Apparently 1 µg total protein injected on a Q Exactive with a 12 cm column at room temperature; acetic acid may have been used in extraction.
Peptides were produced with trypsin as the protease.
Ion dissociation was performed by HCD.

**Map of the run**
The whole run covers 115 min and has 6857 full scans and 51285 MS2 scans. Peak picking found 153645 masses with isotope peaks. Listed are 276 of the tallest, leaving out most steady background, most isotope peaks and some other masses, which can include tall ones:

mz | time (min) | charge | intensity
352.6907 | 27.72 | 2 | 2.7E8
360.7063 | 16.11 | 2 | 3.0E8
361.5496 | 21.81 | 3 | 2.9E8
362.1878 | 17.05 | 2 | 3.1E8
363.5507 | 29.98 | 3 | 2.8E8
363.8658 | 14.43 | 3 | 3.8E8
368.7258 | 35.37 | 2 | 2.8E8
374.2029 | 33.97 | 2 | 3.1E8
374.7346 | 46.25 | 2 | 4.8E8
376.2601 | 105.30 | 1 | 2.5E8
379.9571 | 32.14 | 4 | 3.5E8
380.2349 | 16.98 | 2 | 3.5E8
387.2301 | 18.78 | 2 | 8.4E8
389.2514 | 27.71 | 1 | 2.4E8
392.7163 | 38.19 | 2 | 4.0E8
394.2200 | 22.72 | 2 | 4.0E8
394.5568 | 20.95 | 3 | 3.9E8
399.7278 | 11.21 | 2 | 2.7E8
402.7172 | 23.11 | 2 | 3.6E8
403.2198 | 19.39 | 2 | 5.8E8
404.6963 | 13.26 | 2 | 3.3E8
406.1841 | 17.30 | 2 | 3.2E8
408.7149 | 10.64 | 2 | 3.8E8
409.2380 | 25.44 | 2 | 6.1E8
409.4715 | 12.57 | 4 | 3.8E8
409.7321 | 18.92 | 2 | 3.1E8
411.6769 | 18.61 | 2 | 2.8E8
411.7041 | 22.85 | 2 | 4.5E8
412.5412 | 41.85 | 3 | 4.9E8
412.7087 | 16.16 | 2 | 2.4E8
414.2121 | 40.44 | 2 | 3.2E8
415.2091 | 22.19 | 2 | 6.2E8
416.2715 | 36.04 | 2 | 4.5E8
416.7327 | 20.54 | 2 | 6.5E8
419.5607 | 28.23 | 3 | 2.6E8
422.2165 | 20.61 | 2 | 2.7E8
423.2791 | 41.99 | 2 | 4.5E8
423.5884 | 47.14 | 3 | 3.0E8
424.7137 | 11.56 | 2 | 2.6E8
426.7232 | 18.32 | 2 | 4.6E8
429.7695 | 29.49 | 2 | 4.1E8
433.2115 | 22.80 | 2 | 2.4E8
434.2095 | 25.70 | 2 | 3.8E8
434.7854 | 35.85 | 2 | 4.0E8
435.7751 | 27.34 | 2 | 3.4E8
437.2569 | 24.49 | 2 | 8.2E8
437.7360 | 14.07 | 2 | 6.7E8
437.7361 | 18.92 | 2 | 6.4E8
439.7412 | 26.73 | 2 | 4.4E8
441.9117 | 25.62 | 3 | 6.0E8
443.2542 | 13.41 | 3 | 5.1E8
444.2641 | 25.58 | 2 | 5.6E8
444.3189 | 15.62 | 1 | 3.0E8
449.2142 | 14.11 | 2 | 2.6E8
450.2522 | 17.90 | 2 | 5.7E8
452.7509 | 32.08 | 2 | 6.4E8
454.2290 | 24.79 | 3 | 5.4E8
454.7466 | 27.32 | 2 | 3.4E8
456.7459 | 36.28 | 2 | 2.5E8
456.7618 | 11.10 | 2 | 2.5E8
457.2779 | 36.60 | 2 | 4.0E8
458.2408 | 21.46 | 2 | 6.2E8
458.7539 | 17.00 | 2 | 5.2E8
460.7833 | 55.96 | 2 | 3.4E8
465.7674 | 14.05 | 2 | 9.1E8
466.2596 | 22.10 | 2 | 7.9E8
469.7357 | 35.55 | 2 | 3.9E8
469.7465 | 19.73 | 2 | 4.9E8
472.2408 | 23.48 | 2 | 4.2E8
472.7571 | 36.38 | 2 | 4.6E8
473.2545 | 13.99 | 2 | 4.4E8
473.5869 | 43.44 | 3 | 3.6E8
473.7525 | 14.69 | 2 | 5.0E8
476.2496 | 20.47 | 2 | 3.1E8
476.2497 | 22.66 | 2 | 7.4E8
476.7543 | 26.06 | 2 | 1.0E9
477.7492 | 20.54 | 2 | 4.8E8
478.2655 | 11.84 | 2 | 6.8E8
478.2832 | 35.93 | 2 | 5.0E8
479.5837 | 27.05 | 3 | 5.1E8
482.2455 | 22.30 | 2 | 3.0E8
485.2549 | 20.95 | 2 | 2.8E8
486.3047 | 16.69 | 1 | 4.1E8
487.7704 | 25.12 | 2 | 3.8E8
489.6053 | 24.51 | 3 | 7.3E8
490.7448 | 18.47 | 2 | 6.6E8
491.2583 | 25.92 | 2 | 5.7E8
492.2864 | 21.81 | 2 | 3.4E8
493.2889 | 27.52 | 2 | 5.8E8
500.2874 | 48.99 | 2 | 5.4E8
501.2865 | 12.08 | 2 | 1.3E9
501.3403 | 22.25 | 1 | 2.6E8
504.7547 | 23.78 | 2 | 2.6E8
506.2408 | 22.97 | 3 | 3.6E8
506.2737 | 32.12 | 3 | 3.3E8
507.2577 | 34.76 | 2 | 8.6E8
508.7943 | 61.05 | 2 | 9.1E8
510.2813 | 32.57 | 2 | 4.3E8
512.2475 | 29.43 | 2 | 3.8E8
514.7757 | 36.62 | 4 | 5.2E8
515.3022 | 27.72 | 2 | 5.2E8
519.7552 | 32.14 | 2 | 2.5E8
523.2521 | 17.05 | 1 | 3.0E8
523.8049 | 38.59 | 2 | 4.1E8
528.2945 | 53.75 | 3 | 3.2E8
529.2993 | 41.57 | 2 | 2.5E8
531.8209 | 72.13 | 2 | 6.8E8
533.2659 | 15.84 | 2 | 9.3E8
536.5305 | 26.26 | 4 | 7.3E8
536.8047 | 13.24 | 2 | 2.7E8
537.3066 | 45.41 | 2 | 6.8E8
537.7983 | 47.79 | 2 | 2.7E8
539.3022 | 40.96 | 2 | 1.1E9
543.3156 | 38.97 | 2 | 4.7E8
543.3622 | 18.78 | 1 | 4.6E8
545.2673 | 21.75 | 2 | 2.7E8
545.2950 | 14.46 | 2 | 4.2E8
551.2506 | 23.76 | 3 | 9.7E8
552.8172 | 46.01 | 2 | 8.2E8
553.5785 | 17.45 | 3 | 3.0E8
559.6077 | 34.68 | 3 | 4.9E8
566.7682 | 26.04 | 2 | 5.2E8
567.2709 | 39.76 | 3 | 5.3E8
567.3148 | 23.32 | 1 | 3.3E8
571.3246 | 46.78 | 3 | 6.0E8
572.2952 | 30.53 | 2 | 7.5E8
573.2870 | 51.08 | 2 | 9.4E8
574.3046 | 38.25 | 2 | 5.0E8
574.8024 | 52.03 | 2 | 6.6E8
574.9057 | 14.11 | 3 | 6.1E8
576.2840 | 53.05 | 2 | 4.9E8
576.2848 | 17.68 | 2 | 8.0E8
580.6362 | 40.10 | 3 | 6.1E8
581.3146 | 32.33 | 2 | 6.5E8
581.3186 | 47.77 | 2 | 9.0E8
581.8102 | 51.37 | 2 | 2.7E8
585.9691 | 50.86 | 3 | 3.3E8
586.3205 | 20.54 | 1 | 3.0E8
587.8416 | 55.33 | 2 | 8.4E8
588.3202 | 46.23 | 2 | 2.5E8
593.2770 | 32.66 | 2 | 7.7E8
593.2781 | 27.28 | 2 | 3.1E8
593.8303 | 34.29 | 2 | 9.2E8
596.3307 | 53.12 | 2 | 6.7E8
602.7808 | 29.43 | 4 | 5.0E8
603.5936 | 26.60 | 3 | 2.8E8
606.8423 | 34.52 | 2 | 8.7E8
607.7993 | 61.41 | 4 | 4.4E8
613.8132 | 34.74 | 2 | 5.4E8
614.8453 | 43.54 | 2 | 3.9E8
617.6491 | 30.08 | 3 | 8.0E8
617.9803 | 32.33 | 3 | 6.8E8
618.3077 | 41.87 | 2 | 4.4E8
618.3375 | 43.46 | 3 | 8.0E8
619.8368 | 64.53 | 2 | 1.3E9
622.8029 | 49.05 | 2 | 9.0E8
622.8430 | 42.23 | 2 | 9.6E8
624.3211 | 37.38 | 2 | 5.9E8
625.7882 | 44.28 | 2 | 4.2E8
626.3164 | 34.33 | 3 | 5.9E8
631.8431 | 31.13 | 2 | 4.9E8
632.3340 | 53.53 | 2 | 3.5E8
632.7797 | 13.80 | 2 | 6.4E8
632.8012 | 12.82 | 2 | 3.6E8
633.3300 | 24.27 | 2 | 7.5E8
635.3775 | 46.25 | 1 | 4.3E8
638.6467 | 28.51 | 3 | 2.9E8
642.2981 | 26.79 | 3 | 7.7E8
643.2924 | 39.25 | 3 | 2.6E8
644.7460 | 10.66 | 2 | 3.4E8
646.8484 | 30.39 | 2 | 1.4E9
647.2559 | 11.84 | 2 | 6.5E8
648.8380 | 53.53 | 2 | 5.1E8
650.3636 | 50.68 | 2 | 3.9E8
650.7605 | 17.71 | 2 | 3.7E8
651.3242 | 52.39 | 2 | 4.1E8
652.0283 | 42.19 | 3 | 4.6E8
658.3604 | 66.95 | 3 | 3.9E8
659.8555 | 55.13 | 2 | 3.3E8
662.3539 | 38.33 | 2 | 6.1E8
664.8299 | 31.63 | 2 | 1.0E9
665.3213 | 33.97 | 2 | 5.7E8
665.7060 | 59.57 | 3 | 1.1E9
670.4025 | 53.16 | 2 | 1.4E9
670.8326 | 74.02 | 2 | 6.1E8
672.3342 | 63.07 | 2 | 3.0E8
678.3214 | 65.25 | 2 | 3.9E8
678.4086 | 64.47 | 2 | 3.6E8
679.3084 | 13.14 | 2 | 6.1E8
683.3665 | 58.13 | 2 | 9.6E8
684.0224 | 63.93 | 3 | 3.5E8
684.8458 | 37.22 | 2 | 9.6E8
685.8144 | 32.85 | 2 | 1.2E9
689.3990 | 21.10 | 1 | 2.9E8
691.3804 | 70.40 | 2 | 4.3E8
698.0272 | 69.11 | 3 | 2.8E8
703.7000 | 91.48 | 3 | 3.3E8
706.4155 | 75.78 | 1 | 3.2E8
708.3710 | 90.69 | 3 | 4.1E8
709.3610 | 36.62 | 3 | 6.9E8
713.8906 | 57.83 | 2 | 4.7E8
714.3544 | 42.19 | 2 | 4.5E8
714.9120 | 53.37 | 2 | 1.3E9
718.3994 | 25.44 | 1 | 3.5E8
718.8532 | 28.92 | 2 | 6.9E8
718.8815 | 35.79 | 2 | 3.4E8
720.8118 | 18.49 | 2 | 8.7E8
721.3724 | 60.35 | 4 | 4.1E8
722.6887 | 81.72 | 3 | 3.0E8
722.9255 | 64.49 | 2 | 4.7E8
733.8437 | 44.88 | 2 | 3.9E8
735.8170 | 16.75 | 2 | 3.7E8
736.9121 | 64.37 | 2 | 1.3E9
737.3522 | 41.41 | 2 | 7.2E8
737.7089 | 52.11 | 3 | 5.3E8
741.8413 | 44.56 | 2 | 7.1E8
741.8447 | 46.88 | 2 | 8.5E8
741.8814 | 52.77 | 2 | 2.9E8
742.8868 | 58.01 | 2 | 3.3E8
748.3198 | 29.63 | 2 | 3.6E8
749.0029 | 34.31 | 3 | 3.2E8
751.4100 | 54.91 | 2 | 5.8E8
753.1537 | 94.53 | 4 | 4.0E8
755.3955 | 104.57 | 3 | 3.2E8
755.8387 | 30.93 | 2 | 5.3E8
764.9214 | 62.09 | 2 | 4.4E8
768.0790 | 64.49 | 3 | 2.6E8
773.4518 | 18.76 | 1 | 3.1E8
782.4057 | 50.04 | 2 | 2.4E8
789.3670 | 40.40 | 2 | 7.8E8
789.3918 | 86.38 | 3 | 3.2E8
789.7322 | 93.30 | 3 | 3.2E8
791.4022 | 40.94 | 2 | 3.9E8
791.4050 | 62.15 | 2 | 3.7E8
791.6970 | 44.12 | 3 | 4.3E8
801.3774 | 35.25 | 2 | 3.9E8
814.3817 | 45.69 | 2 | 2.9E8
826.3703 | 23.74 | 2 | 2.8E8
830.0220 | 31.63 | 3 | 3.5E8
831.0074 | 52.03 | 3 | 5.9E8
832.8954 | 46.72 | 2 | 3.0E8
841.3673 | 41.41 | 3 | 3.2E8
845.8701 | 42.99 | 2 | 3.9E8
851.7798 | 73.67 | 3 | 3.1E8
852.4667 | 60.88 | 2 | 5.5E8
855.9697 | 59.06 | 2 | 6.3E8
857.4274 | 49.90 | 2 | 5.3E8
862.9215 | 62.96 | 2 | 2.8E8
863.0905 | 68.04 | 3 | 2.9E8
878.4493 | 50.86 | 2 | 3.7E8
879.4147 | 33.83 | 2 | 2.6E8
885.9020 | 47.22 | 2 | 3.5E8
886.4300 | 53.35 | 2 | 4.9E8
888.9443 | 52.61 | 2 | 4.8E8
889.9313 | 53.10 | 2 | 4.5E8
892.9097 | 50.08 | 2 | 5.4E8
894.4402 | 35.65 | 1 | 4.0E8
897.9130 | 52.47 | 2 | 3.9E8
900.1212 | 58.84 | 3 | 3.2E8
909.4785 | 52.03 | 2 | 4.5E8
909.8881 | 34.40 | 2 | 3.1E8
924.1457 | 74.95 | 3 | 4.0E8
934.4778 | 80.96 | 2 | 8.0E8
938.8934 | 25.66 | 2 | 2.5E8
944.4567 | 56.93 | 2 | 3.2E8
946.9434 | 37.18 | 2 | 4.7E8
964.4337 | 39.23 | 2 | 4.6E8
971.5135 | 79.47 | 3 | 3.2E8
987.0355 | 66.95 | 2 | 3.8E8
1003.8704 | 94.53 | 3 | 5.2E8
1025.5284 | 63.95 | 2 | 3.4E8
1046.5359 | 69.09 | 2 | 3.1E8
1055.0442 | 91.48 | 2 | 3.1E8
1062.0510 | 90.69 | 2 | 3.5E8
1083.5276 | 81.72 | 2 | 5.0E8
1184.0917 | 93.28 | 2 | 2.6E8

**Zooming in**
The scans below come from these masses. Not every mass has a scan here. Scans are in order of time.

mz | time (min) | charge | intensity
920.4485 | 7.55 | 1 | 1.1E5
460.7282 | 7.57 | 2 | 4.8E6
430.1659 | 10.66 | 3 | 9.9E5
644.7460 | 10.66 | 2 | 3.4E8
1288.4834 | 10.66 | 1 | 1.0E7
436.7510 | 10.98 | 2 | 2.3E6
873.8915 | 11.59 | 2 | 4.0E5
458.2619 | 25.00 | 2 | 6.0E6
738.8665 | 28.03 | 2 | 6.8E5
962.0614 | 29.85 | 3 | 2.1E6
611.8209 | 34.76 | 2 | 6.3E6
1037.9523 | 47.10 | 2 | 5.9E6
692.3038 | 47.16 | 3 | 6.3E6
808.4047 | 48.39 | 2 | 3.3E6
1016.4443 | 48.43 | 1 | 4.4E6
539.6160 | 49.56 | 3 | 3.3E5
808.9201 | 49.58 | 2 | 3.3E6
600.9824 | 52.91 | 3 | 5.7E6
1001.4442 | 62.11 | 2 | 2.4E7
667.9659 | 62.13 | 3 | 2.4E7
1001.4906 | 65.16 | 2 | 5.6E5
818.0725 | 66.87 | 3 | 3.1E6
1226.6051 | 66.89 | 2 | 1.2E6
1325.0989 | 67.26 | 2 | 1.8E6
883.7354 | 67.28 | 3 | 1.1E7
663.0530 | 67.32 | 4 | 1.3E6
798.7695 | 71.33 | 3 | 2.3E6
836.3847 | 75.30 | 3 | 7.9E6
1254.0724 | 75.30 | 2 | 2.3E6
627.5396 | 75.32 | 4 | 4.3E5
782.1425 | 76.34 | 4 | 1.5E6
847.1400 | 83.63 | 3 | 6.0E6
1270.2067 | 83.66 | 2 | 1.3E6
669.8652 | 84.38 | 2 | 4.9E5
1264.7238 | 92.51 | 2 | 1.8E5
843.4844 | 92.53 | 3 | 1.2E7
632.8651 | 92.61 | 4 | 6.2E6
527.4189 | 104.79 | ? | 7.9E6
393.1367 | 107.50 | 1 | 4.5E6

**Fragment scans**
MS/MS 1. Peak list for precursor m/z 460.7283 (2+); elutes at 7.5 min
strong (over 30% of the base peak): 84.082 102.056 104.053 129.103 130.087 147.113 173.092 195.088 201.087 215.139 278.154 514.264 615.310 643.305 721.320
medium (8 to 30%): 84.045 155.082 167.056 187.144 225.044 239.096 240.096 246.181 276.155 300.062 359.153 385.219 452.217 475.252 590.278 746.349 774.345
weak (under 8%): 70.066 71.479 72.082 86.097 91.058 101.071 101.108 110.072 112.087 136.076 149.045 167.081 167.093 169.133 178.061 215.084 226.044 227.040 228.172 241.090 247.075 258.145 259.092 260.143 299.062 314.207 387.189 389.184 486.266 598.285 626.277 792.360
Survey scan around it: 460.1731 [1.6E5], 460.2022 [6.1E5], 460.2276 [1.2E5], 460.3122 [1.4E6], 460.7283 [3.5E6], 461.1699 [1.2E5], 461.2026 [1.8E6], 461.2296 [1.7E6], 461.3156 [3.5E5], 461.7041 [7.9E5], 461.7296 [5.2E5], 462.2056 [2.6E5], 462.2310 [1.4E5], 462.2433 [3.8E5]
Candidates:
  RVEEEMK (0.98)
Identified fragments: {"147.113": "y(1)", "104.053": "imm. M", "643.305": "b(5)", "129.103": "y(1)-H2O", "84.082": "imm. K-NH3", "130.087": "y(1)-NH3", "102.056": "imm. E", "278.154": "y(2)", "514.264": "b(4)", "615.310": "a(5)", "774.345": "b(6)", "746.349": "a(6)", "385.219": "b(3)", "84.045": "imm. E-H2O", "452.217": "prec-NH3 2+", "72.082": "imm. V", "626.277": "b(5)-NH3", "486.266": "a(4)", "101.108": "imm. K", "389.184": "y(3)-H2O", "112.087": "imm. R-NH3", "260.143": "y(2)-H2O"}

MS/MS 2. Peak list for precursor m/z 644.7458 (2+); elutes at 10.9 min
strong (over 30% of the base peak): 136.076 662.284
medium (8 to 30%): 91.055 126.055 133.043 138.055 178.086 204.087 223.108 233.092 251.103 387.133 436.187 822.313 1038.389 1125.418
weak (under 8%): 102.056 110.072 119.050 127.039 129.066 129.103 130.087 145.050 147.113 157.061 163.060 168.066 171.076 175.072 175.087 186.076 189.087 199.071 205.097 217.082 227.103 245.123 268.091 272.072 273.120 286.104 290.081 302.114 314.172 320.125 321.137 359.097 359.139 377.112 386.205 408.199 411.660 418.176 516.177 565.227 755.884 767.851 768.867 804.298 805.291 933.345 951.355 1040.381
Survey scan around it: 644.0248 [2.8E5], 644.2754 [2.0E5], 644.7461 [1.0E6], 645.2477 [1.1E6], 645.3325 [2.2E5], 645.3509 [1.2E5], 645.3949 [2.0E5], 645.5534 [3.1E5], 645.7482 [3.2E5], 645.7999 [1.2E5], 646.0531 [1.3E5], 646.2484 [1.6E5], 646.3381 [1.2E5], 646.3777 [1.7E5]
Candidates:
  YSSEC(+57.02)PEC(+57.02)EK (0.99)
Identified fragments: {"136.076": "imm. Y", "662.284": "y(5)", "223.108": "a(2)", "1038.389": "y(8)", "822.313": "y(6)", "436.187": "y(3)", "1125.418": "y(9)", "251.103": "b(2)", "133.043": "imm. C(cam)", "387.133": "int(EC(+57.02)P)", "233.092": "b(2)-H2O", "147.113": "y(1)", "320.125": "b(3)-H2O", "129.103": "y(1)-H2O", "217.082": "int(SE)", "516.177": "int(EC(+57.02)PE)", "227.103": "int(PE)", "290.081": "int(EC(+57.02))", "951.355": "y(7)", "189.087": "int(SE-CO)", "411.660": "y(6) 2+", "805.291": "y(6)-NH3", "130.087": "y(1)-NH3", "377.112": "int(SEC(+57.02))", "199.071": "int(SE-H2O)", "157.061": "int(SS-H2O)", "565.227": "y(4)", "102.056": "imm. E", "175.072": "int(SS)", "272.072": "int(EC(+57.02)-H2O)", "804.298": "y(6)-H2O", "933.345": "y(7)-H2O", "418.176": "y(3)-H2O"}

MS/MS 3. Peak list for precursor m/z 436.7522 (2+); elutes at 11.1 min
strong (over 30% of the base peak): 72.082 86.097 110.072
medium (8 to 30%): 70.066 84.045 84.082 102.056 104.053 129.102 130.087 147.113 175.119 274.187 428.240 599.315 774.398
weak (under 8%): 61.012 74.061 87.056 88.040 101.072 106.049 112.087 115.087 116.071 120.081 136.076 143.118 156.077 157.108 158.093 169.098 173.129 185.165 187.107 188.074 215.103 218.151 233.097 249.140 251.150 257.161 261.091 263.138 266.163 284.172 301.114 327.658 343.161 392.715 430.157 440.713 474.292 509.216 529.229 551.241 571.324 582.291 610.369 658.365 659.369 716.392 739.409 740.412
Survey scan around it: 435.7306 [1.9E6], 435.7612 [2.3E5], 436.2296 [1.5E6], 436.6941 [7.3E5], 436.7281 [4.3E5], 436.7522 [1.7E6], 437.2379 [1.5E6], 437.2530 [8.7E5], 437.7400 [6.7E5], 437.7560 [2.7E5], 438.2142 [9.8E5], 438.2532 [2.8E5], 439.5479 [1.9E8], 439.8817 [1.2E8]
Candidates:
  RAELEVR (0.75)
Identified fragments: {"72.082": "imm. V", "86.097": "imm. L/I", "175.119": "y(1)", "274.187": "y(2)", "599.315": "b(5)", "428.240": "prec-NH3 2+", "102.056": "imm. E", "84.045": "imm. E-H2O", "158.093": "y(1)-NH3", "112.087": "imm. R-NH3", "716.392": "y(6)", "582.291": "b(5)-NH3", "157.108": "y(1)-H2O", "257.161": "y(2)-NH3"}

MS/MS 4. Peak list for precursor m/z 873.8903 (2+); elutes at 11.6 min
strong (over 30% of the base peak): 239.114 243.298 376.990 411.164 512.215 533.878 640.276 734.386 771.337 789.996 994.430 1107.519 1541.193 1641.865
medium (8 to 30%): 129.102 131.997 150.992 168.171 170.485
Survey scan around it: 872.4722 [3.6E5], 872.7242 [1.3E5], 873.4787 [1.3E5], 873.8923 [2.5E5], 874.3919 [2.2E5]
Candidates:
  DGTHTQLGGENTGC(+57.02)TAK (0.90)
Identified fragments: {"994.430": "y(10)", "1107.519": "y(11)", "512.215": "b(5)", "640.276": "b(6)", "411.164": "b(4)", "129.102": "y(1)-H2O"}

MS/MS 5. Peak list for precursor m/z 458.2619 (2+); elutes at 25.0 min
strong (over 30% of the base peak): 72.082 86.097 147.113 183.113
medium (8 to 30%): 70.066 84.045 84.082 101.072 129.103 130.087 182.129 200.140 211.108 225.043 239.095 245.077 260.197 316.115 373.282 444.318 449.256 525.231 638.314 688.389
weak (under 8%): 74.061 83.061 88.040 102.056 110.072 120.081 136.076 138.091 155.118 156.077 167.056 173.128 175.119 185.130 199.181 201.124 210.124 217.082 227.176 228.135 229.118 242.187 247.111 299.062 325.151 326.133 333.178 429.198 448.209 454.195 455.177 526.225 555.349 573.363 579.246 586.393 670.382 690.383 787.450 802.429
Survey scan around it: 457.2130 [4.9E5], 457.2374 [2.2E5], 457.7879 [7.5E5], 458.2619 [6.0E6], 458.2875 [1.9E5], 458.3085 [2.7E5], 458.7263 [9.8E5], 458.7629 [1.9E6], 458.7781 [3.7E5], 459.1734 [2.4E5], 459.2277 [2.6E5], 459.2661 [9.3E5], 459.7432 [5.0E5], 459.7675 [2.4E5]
Candidates:
  QVDEALLK (0.99)
Identified fragments: {"86.097": "imm. L/I", "147.113": "y(1)", "72.082": "imm. V", "129.103": "y(1)-H2O", "449.256": "prec-H2O 2+", "260.197": "y(2)", "130.087": "y(1)-NH3", "688.389": "y(6)", "525.231": "b(5)-H2O", "316.115": "int(DEA)", "84.082": "imm. K-NH3", "200.140": "a(2)", "84.045": "imm. E-H2O", "638.314": "b(6)-H2O", "245.077": "int(DE)", "101.072": "a(1)", "444.318": "y(4)", "211.108": "b(2)-NH3", "373.282": "y(3)", "429.198": "int(DEAL)", "199.181": "int(LL-CO)", "88.040": "imm. D", "102.056": "imm. E", "573.363": "y(5)", "326.133": "b(3)-NH3", "454.195": "b(4)-H2O", "217.082": "int(DE-CO)", "455.177": "b(4)-NH3", "210.124": "b(2)-H2O", "325.151": "b(3)-H2O", "555.349": "y(5)-H2O", "242.187": "y(2)-H2O", "228.135": "b(2)", "185.130": "int(AL)", "787.450": "y(7)", "227.176": "int(LL)", "670.382": "y(6)-H2O"}

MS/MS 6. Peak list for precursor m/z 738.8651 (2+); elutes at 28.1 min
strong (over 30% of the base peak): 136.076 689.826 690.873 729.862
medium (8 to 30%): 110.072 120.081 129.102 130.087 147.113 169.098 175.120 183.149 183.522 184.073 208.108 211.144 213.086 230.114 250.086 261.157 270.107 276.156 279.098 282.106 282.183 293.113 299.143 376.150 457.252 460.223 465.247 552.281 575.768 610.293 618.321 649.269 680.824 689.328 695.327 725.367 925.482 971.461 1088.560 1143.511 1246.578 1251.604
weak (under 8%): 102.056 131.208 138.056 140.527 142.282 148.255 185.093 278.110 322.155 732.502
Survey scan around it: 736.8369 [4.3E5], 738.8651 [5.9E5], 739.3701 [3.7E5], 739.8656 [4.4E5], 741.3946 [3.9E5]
Candidates: unassigned

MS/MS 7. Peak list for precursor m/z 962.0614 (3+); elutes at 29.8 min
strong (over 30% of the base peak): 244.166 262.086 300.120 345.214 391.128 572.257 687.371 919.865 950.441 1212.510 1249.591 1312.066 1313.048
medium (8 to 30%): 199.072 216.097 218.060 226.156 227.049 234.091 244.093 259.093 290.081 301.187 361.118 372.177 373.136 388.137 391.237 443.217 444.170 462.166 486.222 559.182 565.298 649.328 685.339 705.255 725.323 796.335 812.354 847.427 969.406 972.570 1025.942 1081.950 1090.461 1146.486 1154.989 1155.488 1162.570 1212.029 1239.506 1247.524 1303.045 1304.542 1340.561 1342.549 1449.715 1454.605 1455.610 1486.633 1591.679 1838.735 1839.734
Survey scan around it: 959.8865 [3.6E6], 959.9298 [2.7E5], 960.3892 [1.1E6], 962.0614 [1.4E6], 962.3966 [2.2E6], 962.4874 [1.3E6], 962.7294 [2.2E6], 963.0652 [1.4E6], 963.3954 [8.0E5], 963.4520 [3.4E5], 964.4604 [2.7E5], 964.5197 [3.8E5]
Candidates:
  TC(+57.02)EANEELVSC(+57.02)HNTC(+57.02)EPQC(+57.02)GYTPK (0.99)
Identified fragments: {"262.086": "b(2)", "950.441": "y(8)", "244.166": "y(2)", "391.128": "b(3)", "345.214": "y(3)", "919.865": "y(15) 2+", "969.406": "y(16) 2+", "1239.506": "y(10)", "725.323": "y(6)", "1455.610": "y(12) M+1", "290.081": "int(C(+57.02)E)", "1247.524": "y(21) 2+", "1090.461": "y(18) 2+", "234.091": "a(2)", "462.166": "b(4)", "1340.561": "y(11)", "565.298": "y(5)", "1454.605": "y(12)", "1025.942": "y(17) 2+", "1155.488": "y(19) 2+ M+1", "1839.734": "y(15) M+1", "226.156": "y(2)-H2O", "1838.735": "y(15)", "559.182": "b(5)-NH3", "444.170": "int(EANE)", "361.118": "int(C(+57.02)EA)", "705.255": "b(6)", "1591.679": "y(13)", "796.335": "y(13) 2+", "1146.486": "y(19)-NH3 2+", "259.093": "int(EE)", "218.060": "int(C(+57.02)G)", "244.093": "int(NE)", "486.222": "int(NEEL)", "216.097": "int(NT)", "1081.950": "y(18)-NH3 2+", "1303.045": "y(22)-H2O 2+", "1154.989": "y(19) 2+", "373.136": "int(NEE)", "372.177": "int(EEL)"}

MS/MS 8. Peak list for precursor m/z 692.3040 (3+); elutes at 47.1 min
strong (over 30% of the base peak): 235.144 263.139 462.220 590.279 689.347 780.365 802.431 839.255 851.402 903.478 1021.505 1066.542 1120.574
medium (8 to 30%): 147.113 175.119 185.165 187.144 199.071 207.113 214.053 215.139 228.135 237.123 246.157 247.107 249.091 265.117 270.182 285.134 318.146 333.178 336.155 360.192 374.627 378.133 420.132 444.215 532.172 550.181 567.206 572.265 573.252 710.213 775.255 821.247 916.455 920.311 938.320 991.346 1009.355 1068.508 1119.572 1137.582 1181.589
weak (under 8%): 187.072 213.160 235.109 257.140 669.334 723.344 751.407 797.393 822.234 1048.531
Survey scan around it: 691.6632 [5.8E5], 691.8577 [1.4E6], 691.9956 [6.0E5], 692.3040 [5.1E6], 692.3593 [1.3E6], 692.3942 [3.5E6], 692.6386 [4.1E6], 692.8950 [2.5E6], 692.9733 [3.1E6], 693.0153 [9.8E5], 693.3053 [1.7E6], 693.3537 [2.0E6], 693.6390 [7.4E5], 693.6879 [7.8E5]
Candidates:
  TM(+15.99)EGDC(+57.02)EVAYTIVQEGEK (0.99)
Identified fragments: {"689.347": "y(6)", "903.478": "y(8)", "802.431": "y(7)", "839.255": "b(7)", "1066.542": "y(9)", "462.220": "y(4)", "590.279": "y(5)", "1137.582": "y(10)", "573.252": "y(5)-NH3", "333.178": "y(3)", "550.181": "b(5)", "187.144": "int(TI-CO)", "1009.355": "b(9)", "249.091": "b(2)", "938.320": "b(8)", "318.146": "int(AYT-H2O)", "821.247": "b(7)-H2O", "710.213": "b(6)", "572.265": "y(5)-H2O", "147.113": "y(1)", "247.107": "int(YT-H2O)", "775.255": "b(7)-CH4SO", "207.113": "int(AY-CO)", "215.139": "int(TI)", "378.133": "b(3)", "991.346": "b(9)-H2O", "228.135": "int(VQ)", "237.123": "int(YT-CO)", "920.311": "b(8)-H2O", "1119.572": "y(10)-H2O", "185.165": "int(IV-CO)", "265.117": "int(YT)", "532.172": "b(5)-H2O", "336.155": "int(AYT)", "213.160": "int(IV)", "235.109": "int(AY)", "1048.531": "y(9)-H2O", "187.072": "int(EG)"}
Looks chimeric with: VYVGLAGFQSDAR, 2+, precursor 691.86. Ions: y(1) 175.119, y(2) 246.157, b(2) 263.139, y(6) 723.344, y(7) 780.365, y(8) 851.402, y(10) 1021.505, y(11) 1120.574

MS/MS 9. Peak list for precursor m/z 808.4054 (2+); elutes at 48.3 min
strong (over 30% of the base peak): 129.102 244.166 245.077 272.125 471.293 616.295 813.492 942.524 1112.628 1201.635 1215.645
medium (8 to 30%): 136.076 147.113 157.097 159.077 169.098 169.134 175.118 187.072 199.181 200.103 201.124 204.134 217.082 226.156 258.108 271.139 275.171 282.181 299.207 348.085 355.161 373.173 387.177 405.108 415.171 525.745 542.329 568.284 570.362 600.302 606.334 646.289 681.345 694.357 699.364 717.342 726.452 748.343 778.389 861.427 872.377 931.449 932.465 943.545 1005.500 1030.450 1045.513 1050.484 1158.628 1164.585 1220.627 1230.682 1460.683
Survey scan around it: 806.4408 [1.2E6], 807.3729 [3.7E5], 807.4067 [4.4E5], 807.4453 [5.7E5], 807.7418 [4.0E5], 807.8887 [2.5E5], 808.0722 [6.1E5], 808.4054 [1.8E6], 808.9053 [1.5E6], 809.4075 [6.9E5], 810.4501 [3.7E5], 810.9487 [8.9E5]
Candidates:
  VDEC(+57.02)GIESGVVGGIPK (0.99)
Identified fragments: {"244.166": "y(2)", "942.524": "y(10)", "129.102": "y(1)-H2O", "1112.628": "y(12)", "471.293": "y(5)", "405.108": "int(DEC(+57.02))", "726.452": "y(8)", "147.113": "y(1)", "570.362": "y(6)", "373.173": "int(ESGV)", "226.156": "y(2)-H2O"}

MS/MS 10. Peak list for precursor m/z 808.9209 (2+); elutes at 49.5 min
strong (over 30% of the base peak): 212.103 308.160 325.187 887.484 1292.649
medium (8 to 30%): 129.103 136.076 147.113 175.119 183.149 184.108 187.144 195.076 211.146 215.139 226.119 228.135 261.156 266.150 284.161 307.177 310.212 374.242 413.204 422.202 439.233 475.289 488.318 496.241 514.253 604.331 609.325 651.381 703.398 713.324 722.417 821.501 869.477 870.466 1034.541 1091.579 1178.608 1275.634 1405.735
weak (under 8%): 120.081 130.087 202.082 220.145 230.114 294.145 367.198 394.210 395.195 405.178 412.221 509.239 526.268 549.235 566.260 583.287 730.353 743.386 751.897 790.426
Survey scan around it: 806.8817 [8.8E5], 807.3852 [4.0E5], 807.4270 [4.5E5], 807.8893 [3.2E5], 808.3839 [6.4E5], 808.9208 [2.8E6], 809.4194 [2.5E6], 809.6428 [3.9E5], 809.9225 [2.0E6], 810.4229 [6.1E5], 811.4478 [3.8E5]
Candidates:
  NPLNSGFPSVETLNK (0.99)
Identified fragments: {"887.484": "y(8)", "325.187": "b(3)", "308.160": "b(3)-NH3", "212.103": "b(2)", "1292.649": "y(12)", "266.150": "int(PSV-H2O)", "475.289": "y(4)", "1178.608": "y(11)", "1091.579": "y(10)", "261.156": "y(2)", "307.177": "b(3)-H2O", "187.144": "int(TL-CO)", "604.331": "y(5)", "183.149": "int(PL-CO)", "129.103": "y(1)-H2O", "413.204": "int(PSVE)", "195.076": "b(2)-NH3", "184.108": "a(2)", "422.202": "b(4)-NH3", "215.139": "int(TL)", "713.324": "b(7)-NH3", "374.242": "y(3)", "1405.735": "y(13)", "439.233": "b(4)", "211.146": "int(PL)", "147.113": "y(1)", "514.253": "int(PSVET)", "284.161": "int(PSV)", "869.477": "y(8)-H2O", "1275.634": "y(12)-NH3", "870.466": "y(8)-NH3", "228.135": "int(LN)", "703.398": "y(6)", "751.897": "y(14) 2+", "730.353": "b(7)", "120.081": "imm. F", "509.239": "b(5)-NH3", "526.268": "b(5)", "412.221": "int(PLNS)", "743.386": "y(14)-NH3 2+", "130.087": "y(1)-NH3", "790.426": "y(7)", "202.082": "int(NS)", "566.260": "b(6)-NH3", "583.287": "b(6)"}

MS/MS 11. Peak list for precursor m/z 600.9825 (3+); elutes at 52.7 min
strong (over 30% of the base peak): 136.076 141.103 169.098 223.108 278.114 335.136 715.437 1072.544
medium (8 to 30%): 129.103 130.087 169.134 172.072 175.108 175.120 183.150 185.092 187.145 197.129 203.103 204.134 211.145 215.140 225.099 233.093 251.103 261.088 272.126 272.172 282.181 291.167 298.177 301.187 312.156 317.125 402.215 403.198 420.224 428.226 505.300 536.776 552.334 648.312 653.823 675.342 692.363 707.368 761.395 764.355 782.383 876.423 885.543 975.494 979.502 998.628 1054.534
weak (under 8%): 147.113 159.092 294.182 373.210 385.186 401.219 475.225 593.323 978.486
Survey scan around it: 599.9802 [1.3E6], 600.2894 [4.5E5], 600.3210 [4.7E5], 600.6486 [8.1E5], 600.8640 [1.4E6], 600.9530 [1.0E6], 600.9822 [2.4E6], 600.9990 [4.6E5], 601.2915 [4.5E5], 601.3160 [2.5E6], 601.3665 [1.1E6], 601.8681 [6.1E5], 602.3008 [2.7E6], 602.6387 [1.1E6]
Candidates:
  YNGIPAIPVDIGYHSGK (0.99)
Identified fragments: {"1072.544": "y(10)", "136.076": "imm. Y", "335.136": "b(3)", "278.114": "b(2)", "282.181": "int(IPA)", "648.312": "y(6)", "876.423": "y(8)", "291.167": "y(3)", "536.776": "y(10) 2+", "761.395": "y(7)", "312.156": "int(PVD)", "428.226": "y(4)", "130.087": "y(1)-NH3", "975.494": "y(9)", "1054.534": "y(10)-H2O", "261.088": "b(2)-NH3", "129.103": "y(1)-H2O", "317.125": "b(3)-H2O", "204.134": "y(2)", "147.113": "y(1)", "593.323": "y(11) 2+"}

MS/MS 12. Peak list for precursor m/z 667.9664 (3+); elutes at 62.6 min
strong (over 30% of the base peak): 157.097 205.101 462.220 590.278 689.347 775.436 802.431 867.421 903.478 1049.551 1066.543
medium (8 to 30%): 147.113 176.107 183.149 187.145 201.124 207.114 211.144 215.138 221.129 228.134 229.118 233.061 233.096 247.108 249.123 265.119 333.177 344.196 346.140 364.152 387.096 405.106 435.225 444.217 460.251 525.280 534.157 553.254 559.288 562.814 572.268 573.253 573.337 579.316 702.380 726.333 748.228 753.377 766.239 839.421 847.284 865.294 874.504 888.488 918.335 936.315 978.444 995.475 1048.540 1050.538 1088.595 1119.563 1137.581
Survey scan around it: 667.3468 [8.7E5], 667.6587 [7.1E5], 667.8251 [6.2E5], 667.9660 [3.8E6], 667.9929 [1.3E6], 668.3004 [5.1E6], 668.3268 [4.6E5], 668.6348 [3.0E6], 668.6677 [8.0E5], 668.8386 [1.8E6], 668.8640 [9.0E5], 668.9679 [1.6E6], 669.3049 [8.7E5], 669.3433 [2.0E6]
Against scan 8, this peptide measures about 73.01 Da lighter. Recurring here: scan 8's y(3), y(4), y(5), y(6), y(7), y(8), y(9) and y(10). Shifted by that mass: that scan's b(7) to 766.239.
Candidates:
  TMEGDCEVAYTIVQEGEK (0.99)
Identified fragments: {"689.347": "y(6)", "903.478": "y(8)", "205.101": "a(2)", "802.431": "y(7)", "590.278": "y(5)", "462.220": "y(4)", "1066.543": "y(9)", "333.177": "y(3)", "573.253": "y(5)-NH3", "766.239": "b(7)", "201.124": "int(EV-CO)", "229.118": "int(EV)", "233.096": "b(2)", "1137.581": "y(10)", "187.145": "int(TI-CO)", "228.134": "int(VQ)", "147.113": "y(1)", "1119.563": "y(10)-H2O", "748.228": "b(7)-H2O", "435.225": "int(VAYT)", "726.333": "y(13)-NH3 2+", "215.138": "int(TI)", "572.268": "y(5)-H2O", "918.335": "b(9)-H2O", "405.106": "int(EGDC)", "233.061": "int(CE)", "1048.540": "y(9)-H2O", "265.119": "int(YT)", "247.108": "int(YT-H2O)"}

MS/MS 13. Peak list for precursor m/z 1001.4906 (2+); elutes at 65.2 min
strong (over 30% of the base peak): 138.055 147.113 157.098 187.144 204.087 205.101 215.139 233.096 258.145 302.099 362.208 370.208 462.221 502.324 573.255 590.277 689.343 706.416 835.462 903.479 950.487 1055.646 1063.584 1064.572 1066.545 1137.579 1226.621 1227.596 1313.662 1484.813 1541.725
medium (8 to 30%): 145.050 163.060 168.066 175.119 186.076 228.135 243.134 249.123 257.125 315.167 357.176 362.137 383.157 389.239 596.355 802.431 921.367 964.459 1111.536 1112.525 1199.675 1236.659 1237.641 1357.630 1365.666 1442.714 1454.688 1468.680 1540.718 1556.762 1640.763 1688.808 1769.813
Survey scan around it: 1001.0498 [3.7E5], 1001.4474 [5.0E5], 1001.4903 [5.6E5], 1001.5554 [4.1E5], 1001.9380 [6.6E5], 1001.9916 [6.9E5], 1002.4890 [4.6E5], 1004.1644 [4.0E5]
Candidates:
  TIFVSN(+0.98)LDFTTTEDEIR (0.65)
Identified fragments: {"187.144": "a(2)", "215.139": "b(2)", "362.208": "b(3)", "964.459": "y(8)", "175.119": "y(1)", "1640.763": "y(14)", "1454.688": "y(12)", "1111.536": "y(9)", "1769.813": "y(15)-H2O"}

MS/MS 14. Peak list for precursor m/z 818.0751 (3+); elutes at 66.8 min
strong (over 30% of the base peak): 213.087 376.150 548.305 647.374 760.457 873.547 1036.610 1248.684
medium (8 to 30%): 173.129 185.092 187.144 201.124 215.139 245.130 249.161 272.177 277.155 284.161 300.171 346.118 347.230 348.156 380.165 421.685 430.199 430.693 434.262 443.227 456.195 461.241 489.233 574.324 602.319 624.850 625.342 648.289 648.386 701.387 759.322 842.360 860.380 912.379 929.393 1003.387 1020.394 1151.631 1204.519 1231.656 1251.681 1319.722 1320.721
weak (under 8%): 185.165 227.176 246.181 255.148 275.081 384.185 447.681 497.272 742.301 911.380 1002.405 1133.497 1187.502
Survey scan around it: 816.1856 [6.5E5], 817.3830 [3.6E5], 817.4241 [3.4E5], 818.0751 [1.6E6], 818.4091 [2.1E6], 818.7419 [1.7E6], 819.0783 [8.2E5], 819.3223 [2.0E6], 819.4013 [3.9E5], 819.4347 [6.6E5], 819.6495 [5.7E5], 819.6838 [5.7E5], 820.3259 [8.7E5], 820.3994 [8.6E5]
Candidates:
  WLNC(+57.02)GQTC(+57.02)LAPDYILVNSTVK (0.99)
Identified fragments: {"1248.684": "y(11)", "760.457": "y(7)", "213.087": "int(PD)", "376.150": "int(PDY)", "647.374": "y(6)", "548.305": "y(5)", "873.547": "y(8)", "1036.610": "y(9)", "489.233": "int(PDYI)", "602.319": "int(PDYIL)", "624.850": "y(11) 2+", "759.322": "b(6)", "1151.631": "y(10)", "185.092": "int(PD-CO)", "434.262": "y(4)", "272.177": "a(2)", "1020.394": "b(8)", "842.360": "b(7)-H2O", "1003.387": "b(8)-NH3", "173.129": "int(TV-CO)", "701.387": "int(PDYILV)", "249.161": "int(YI-CO)", "201.124": "int(TV)", "300.171": "b(2)", "860.380": "b(7)", "1204.519": "b(10)", "1231.656": "y(11)-NH3", "1320.721": "y(12) M+1", "346.118": "int(C(+57.02)GQ)", "1319.722": "y(12)", "277.155": "int(YI)", "347.230": "y(3)", "1187.502": "b(10)-NH3", "275.081": "int(NC(+57.02))", "742.301": "b(6)-NH3", "227.176": "int(IL)", "246.181": "y(2)", "1002.405": "b(8)-H2O", "1133.497": "b(9)"}

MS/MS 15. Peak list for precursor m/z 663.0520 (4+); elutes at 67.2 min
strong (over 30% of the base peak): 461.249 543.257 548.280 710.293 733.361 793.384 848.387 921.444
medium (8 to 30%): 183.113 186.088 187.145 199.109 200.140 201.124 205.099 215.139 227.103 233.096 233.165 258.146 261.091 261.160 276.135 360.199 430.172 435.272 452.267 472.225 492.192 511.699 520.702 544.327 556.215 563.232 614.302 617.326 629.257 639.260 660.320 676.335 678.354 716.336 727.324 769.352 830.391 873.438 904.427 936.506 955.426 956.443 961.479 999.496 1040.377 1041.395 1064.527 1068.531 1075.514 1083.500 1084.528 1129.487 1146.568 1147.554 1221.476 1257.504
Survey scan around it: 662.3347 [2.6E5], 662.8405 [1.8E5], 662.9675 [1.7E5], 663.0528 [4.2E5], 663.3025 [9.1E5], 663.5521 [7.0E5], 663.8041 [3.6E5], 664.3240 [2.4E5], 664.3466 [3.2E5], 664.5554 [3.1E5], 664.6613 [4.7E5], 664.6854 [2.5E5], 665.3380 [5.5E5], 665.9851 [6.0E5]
Candidates:
  FPSC(+57.02)FAC(+57.02)STAAGFVANIDGQSTNAR (0.99)
Identified fragments: {"848.387": "y(8)", "733.361": "y(7)", "548.280": "y(5)", "710.293": "b(6)", "461.249": "y(4)", "639.260": "b(5)", "186.088": "int(AN)", "961.479": "y(9)", "1075.514": "y(10)", "492.192": "b(4)", "205.099": "int(GF)", "360.199": "y(3)", "1257.504": "b(12)", "676.335": "y(6)", "614.302": "y(12)-H2O 2+", "276.135": "int(AGF)", "716.336": "y(7)-NH3", "563.232": "int(PSC(+57.02)FA)"}

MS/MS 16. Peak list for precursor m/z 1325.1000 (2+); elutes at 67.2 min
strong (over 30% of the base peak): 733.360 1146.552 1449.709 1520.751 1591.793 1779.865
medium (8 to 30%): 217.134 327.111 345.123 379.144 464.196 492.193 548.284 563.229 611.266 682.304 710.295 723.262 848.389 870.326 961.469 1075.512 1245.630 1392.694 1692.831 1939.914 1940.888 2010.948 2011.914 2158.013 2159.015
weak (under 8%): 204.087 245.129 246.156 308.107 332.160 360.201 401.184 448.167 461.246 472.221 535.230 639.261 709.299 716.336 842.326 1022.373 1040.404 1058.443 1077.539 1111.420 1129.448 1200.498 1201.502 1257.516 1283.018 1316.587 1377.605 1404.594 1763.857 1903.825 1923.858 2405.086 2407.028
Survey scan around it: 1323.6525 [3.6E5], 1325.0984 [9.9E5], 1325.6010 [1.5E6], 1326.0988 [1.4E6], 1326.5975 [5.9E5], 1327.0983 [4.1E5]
The same neutral mass as scan 15, at another charge and at about the same time. Shared peaks include that scan's b(12), y(3), y(4), y(5), y(7), y(8), y(9) and y(10).
Candidates:
  FPSC(+57.02)FAC(+57.02)STAAGFVANIDGQSTNAR (0.99)
Identified fragments: {"733.360": "y(7)", "1146.552": "y(11)", "1449.709": "y(14)", "1520.751": "y(15)", "1779.865": "y(18)", "1591.793": "y(16)", "1075.512": "y(10)", "848.389": "y(8)", "1245.630": "y(12)", "1692.831": "y(17)", "2010.948": "y(20)", "1939.914": "y(19)", "492.193": "b(4)", "563.229": "int(PSC(+57.02)FA)", "548.284": "y(5)", "1392.694": "y(13)", "710.295": "b(6)", "961.469": "y(9)", "2159.015": "y(21) M+1", "611.266": "a(5)", "217.134": "a(2)", "379.144": "int(C(+57.02)FA)", "327.111": "int(PSC(+57.02)-H2O)", "682.304": "a(6)", "464.196": "a(4)", "723.262": "int(PSC(+57.02)FAC(+57.02))", "870.326": "b(7)", "345.123": "int(PSC(+57.02))", "2158.013": "y(21)", "639.261": "b(5)", "2405.086": "y(23)", "1257.516": "b(12)", "245.129": "b(2)", "1111.420": "b(10)-H2O", "461.246": "y(4)", "1201.502": "b(11) M+1", "1129.448": "b(10)", "332.160": "b(3)", "1404.594": "b(13)", "308.107": "int(C(+57.02)F)", "246.156": "y(2)", "1316.587": "prec-NH3 2+", "716.336": "y(7)-NH3", "1200.498": "b(11)", "1040.404": "b(9)-H2O", "360.201": "y(3)"}

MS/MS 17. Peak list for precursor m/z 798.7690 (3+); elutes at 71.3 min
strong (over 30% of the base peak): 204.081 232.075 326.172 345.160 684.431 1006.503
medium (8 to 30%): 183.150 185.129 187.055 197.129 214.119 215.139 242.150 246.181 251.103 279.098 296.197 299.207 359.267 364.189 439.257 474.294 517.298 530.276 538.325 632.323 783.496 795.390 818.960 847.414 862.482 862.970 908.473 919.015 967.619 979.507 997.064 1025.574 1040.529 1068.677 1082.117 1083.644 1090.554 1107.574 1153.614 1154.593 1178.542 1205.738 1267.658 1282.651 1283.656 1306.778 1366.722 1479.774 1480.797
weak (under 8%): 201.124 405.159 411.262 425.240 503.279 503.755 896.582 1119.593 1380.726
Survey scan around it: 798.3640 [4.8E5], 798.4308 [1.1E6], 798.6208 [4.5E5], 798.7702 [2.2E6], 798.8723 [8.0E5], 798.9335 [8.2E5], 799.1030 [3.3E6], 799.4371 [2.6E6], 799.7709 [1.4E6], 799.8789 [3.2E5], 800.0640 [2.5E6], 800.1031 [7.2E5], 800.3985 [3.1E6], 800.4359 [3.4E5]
Candidates:
  C(+57.02)ALGGVLSC(+57.02)GITHTAIVPLDLVK (0.99)
Identified fragments: {"204.081": "a(2)", "232.075": "b(2)", "684.431": "y(6)", "345.160": "b(3)", "326.172": "int(PLD)", "1025.574": "y(20) 2+", "919.015": "y(17) 2+", "439.257": "int(PLDL)", "862.482": "y(16) 2+", "246.181": "y(2)", "1306.778": "y(12)", "967.619": "y(9)", "1082.117": "y(21) 2+", "197.129": "int(VP)", "359.267": "y(3)", "783.496": "y(7)", "1068.677": "y(10)", "242.150": "int(ALG)", "214.119": "int(GGV)", "1205.738": "y(11)", "474.294": "y(4)", "215.139": "int(IT)", "997.064": "y(19) 2+", "538.325": "int(PLDLV)", "185.129": "int(AL)", "818.960": "y(15) 2+", "896.582": "y(8)", "201.124": "int(LS)", "425.240": "int(VPLD)"}

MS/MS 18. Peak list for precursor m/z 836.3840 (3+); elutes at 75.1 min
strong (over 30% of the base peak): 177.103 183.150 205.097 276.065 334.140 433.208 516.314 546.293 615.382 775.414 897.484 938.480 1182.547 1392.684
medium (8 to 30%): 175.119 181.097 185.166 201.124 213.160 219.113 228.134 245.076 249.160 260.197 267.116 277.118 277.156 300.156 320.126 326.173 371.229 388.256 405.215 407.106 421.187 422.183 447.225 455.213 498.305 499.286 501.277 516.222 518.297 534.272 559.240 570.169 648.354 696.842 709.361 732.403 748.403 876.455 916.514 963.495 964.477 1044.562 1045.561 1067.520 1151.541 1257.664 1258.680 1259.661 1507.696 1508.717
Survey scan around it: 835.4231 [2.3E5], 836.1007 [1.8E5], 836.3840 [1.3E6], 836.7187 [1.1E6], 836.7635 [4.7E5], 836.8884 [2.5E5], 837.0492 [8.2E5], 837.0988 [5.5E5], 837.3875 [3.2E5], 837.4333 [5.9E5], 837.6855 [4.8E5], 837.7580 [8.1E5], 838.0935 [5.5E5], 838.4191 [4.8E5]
Candidates:
  GFEVLYMC(+57.02)DPIDEYC(+57.02)VQQLK (0.99)
Identified fragments: {"334.140": "b(3)", "205.097": "b(2)", "1182.547": "y(9)", "177.103": "a(2)", "775.414": "y(6)", "433.208": "b(4)", "938.480": "y(7)", "1392.684": "y(11)", "615.382": "y(5)", "546.293": "b(5)", "516.314": "y(4)", "276.065": "int(C(+57.02)D)", "1067.520": "y(8)", "326.173": "int(DPI)", "407.106": "int(MC(+57.02)D)", "499.286": "y(4)-NH3", "518.297": "a(5)", "371.229": "y(3)-NH3", "405.215": "a(4)", "185.166": "int(VL-CO)", "260.197": "y(2)", "213.160": "int(VL)", "228.134": "int(VQ)", "570.169": "int(YMC(+57.02)D)", "696.842": "y(11) 2+", "455.213": "int(PIDE)", "388.256": "y(3)", "277.156": "int(LY)", "498.305": "y(4)-H2O", "516.222": "int(C(+57.02)VQQ)", "277.118": "int(FE)", "709.361": "b(6)", "249.160": "int(LY-CO)", "245.076": "int(DE)"}

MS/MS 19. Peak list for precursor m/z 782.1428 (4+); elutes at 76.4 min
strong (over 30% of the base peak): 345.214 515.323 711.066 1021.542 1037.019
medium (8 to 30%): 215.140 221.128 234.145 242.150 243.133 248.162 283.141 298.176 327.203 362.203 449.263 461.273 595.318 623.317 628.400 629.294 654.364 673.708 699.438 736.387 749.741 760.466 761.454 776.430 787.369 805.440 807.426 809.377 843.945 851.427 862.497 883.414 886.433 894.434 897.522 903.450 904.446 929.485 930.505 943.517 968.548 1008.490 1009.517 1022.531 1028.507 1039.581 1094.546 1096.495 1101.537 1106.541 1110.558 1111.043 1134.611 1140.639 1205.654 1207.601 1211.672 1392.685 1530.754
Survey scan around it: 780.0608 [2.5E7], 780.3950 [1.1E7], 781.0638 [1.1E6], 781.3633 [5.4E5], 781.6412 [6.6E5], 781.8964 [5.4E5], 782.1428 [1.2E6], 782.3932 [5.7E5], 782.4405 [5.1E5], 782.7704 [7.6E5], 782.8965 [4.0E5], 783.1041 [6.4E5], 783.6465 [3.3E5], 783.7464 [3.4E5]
Candidates:
  TTIEAMASVFGGTQSLHTNSFDEALGLPTK as its M+2 isotope (0.90)
Identified fragments: {"345.214": "y(3)", "1037.019": "y(20) 2+", "515.323": "y(5)", "943.517": "y(9)", "242.150": "int(ALG)", "787.369": "b(8)-H2O", "1110.558": "y(21) 2+", "699.438": "y(7)", "929.485": "y(17) 2+", "628.400": "y(6)", "1392.685": "y(13)", "327.203": "y(3)-H2O", "904.446": "b(9)", "629.294": "b(6)-H2O", "298.176": "b(3)-H2O", "1008.490": "y(19) 2+", "1028.507": "y(20)-NH3 2+", "1101.537": "y(21)-H2O 2+", "248.162": "y(2)", "886.433": "b(9)-H2O"}

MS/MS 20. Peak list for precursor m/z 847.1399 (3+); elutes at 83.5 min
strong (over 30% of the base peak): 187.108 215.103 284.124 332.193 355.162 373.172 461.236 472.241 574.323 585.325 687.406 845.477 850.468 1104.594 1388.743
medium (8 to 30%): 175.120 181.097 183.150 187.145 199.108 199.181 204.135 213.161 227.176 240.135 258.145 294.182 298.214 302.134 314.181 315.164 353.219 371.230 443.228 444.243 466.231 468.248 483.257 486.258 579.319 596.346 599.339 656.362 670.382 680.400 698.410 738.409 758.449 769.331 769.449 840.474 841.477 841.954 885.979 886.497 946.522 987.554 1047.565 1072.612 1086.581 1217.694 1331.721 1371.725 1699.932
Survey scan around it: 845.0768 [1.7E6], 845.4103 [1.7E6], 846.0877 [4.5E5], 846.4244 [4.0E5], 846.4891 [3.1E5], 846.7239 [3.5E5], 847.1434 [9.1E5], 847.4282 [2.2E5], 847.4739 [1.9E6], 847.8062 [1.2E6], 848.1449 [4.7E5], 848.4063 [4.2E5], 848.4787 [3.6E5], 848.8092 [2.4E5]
Candidates:
  DVSAVLLAAPTLGNLGTTSALLEQGK (0.99)
Identified fragments: {"1104.594": "y(11)", "355.162": "b(4)-H2O", "373.172": "b(4)", "472.241": "b(5)", "284.124": "b(3)-H2O", "187.108": "a(2)", "215.103": "b(2)", "585.325": "b(6)", "461.236": "y(4)", "574.323": "y(5)", "687.406": "y(6)", "332.193": "y(3)", "1388.743": "y(14)", "850.468": "y(17) 2+", "845.477": "y(8)", "258.145": "int(VSA)", "698.410": "b(7)", "758.449": "y(7)", "227.176": "int(LL)", "946.522": "y(9)", "596.346": "int(PTLGNL)", "1047.565": "y(10)", "204.135": "y(2)", "1086.581": "y(11)-H2O", "315.164": "y(3)-NH3", "181.097": "int(PT-H2O)", "443.228": "y(4)-H2O", "371.230": "int(SAVL)", "769.449": "b(8)", "199.108": "int(PT)", "483.257": "int(PTLGN)", "1699.932": "y(17)", "302.134": "b(3)", "353.219": "int(LAAP)", "885.979": "y(18) 2+", "314.181": "y(3)-H2O", "841.954": "y(17)-NH3 2+", "240.135": "int(AAP)", "298.214": "int(LLA)", "670.382": "y(6)-NH3", "680.400": "b(7)-H2O", "840.474": "b(9)", "1331.721": "y(13)", "213.161": "int(VL)", "199.181": "int(LL-CO)", "1371.725": "y(14)-NH3"}

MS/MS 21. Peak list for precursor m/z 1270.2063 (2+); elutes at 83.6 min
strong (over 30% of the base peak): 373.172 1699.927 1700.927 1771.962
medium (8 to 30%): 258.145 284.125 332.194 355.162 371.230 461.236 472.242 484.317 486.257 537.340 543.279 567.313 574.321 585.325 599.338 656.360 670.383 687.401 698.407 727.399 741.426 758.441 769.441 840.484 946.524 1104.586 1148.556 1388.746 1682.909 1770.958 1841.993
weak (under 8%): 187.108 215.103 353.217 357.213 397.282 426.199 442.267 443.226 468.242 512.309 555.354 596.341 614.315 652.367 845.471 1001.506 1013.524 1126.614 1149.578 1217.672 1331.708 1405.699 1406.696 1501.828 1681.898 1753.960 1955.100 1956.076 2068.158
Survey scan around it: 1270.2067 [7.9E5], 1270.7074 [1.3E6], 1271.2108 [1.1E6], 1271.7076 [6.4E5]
The same neutral mass as scan 20, at another charge and at about the same time. Recurring here: that scan's y(6), y(7), y(8), y(9), y(11), y(13), y(14) and y(17).
Candidates:
  DVSAVLLAAPTLGNLGTTSALLEQGK (0.99)
Identified fragments: {"1700.927": "y(17) M+1", "1699.927": "y(17)", "1771.962": "y(18) M+1", "373.172": "b(4)", "472.242": "b(5)", "1770.958": "y(18)", "355.162": "b(4)-H2O", "585.325": "b(6)", "1841.993": "y(19)", "1104.586": "y(11)", "698.407": "b(7)", "1388.746": "y(14)", "769.441": "b(8)", "461.236": "y(4)", "258.145": "int(VSA)", "574.321": "y(5)", "670.383": "y(6)-NH3", "1682.909": "y(17)-NH3", "284.125": "b(3)-H2O", "840.484": "b(9)", "371.230": "int(SAVL)", "567.313": "b(6)-H2O", "946.524": "y(9)", "758.441": "y(7)", "332.194": "y(3)", "741.426": "y(7)-NH3", "687.401": "y(6)", "443.226": "y(4)-H2O", "353.217": "int(LAAP)", "215.103": "b(2)", "1955.100": "y(20)", "845.471": "y(8)", "1331.708": "y(13)", "187.108": "a(2)", "397.282": "int(AVLL)", "1501.828": "y(15)", "596.341": "int(PTLGNL)", "1217.672": "y(12)", "2068.158": "y(21)", "1681.898": "y(17)-H2O", "357.213": "int(VSAV)", "1753.960": "y(18)-NH3"}

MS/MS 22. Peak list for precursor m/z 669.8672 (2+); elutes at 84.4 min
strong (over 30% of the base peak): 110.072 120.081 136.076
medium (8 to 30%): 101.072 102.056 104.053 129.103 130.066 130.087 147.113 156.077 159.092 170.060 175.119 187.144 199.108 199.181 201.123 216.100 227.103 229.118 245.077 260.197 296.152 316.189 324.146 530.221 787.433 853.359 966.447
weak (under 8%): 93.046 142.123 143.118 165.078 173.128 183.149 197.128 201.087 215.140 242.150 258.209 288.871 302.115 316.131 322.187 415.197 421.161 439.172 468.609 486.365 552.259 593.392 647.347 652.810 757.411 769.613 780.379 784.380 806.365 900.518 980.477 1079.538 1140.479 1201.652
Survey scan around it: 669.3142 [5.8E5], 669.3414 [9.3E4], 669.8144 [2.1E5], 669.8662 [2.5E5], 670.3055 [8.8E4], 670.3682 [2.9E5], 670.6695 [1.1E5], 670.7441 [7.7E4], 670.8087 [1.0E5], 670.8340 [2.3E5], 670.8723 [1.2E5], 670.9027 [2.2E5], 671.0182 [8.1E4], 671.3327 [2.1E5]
Candidates:
  HWDLWDILLK (0.99)
Identified fragments: {"110.072": "imm. H", "147.113": "y(1)", "129.103": "y(1)-H2O", "159.092": "imm. W", "296.152": "a(2)", "324.146": "b(2)", "260.197": "y(2)", "966.447": "b(7)", "130.087": "y(1)-NH3", "853.359": "b(6)", "530.221": "int(DLWD)", "415.197": "int(WDL)", "486.365": "y(4)", "552.259": "b(4)", "1201.652": "y(9)", "1079.538": "b(8)", "439.172": "b(3)", "421.161": "b(3)-H2O"}

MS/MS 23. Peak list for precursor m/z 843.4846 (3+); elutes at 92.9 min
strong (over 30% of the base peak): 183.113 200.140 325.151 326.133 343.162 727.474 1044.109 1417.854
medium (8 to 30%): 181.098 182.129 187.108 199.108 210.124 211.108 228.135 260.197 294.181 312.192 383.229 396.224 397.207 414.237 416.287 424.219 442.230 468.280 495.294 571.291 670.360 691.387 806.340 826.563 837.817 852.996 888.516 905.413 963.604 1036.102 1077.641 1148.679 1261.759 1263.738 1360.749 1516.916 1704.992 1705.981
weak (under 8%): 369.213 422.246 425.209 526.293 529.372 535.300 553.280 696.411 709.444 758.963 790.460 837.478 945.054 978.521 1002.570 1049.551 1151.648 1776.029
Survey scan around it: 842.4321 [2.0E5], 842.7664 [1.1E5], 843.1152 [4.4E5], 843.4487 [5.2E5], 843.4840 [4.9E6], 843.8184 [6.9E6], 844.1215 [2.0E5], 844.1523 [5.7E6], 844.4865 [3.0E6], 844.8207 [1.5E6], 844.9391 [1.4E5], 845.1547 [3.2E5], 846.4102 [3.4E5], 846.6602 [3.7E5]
Candidates:
  QVDVPTLAGMVGVLANHVPTIGVLK (0.99)
Identified fragments: {"727.474": "y(7)", "325.151": "b(3)-H2O", "343.162": "b(3)", "1044.109": "y(21) 2+", "200.140": "a(2)", "326.133": "b(3)-NH3", "1417.854": "y(14)", "424.219": "b(4)-H2O", "1261.759": "y(12)", "228.135": "b(2)", "211.108": "b(2)-NH3", "1148.679": "y(11)", "416.287": "y(4)", "294.181": "int(PTL-H2O)", "1516.916": "y(15)", "199.108": "int(PT)", "571.291": "int(PTLAGM)", "181.098": "int(PT-H2O)", "312.192": "int(PTL)", "442.230": "b(4)", "1077.641": "y(10)", "260.197": "y(2)", "837.817": "prec-H2O 3+ M+1", "383.229": "int(PTLA)", "888.516": "y(18) 2+", "852.996": "y(17) 2+", "963.604": "y(9)", "1704.992": "y(17)", "468.280": "int(PTIGV)", "414.237": "a(4)", "210.124": "b(2)-H2O", "425.209": "b(4)-NH3", "837.478": "prec-H2O 3+", "945.054": "y(19) 2+", "369.213": "int(PTIG)", "529.372": "y(5)", "758.963": "y(15) 2+", "1776.029": "y(18)"}

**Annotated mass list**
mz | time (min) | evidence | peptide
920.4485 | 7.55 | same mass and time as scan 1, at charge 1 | RVEEEMK
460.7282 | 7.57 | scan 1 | RVEEEMK
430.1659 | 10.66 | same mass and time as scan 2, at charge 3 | YSSEC(+57.02)PEC(+57.02)EK
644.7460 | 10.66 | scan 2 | YSSEC(+57.02)PEC(+57.02)EK
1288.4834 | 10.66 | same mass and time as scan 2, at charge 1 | YSSEC(+57.02)PEC(+57.02)EK
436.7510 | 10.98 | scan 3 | RAELEVR (uncertain)
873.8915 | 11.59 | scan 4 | DGTHTQLGGENTGC(+57.02)TAK
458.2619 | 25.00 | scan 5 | QVDEALLK
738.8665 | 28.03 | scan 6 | no label
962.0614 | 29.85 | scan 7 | TC(+57.02)EANEELVSC(+57.02)HNTC(+57.02)EPQC(+57.02)GYTPK
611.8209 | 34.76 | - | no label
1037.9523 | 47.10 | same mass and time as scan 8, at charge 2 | TM(+15.99)EGDC(+57.02)EVAYTIVQEGEK
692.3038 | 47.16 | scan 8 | TM(+15.99)EGDC(+57.02)EVAYTIVQEGEK
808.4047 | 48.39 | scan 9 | VDEC(+57.02)GIESGVVGGIPK
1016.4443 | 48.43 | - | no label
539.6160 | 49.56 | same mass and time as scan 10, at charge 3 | NPLNSGFPSVETLNK
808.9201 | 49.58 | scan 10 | NPLNSGFPSVETLNK
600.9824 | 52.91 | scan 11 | YNGIPAIPVDIGYHSGK
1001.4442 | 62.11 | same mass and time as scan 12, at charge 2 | TMEGDCEVAYTIVQEGEK
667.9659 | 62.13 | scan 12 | TMEGDCEVAYTIVQEGEK
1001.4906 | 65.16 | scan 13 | TIFVSN(+0.98)LDFTTTEDEIR (uncertain)
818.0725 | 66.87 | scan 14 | WLNC(+57.02)GQTC(+57.02)LAPDYILVNSTVK
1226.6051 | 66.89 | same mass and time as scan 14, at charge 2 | WLNC(+57.02)GQTC(+57.02)LAPDYILVNSTVK
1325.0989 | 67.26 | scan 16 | FPSC(+57.02)FAC(+57.02)STAAGFVANIDGQSTNAR
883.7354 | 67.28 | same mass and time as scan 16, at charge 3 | FPSC(+57.02)FAC(+57.02)STAAGFVANIDGQSTNAR
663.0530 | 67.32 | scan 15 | FPSC(+57.02)FAC(+57.02)STAAGFVANIDGQSTNAR
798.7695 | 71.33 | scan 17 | C(+57.02)ALGGVLSC(+57.02)GITHTAIVPLDLVK
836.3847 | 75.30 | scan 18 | GFEVLYMC(+57.02)DPIDEYC(+57.02)VQQLK
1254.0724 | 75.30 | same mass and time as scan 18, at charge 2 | GFEVLYMC(+57.02)DPIDEYC(+57.02)VQQLK
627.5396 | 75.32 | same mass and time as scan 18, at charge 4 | GFEVLYMC(+57.02)DPIDEYC(+57.02)VQQLK
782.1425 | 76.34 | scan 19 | TTIEAMASVFGGTQSLHTNSFDEALGLPTK as its M+2 isotope
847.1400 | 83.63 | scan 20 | DVSAVLLAAPTLGNLGTTSALLEQGK
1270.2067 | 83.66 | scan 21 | DVSAVLLAAPTLGNLGTTSALLEQGK
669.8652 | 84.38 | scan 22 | HWDLWDILLK
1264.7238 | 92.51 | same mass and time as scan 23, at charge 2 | QVDVPTLAGMVGVLANHVPTIGVLK
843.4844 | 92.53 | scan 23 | QVDVPTLAGMVGVLANHVPTIGVLK
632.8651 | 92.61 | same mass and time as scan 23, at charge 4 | QVDVPTLAGMVGVLANHVPTIGVLK
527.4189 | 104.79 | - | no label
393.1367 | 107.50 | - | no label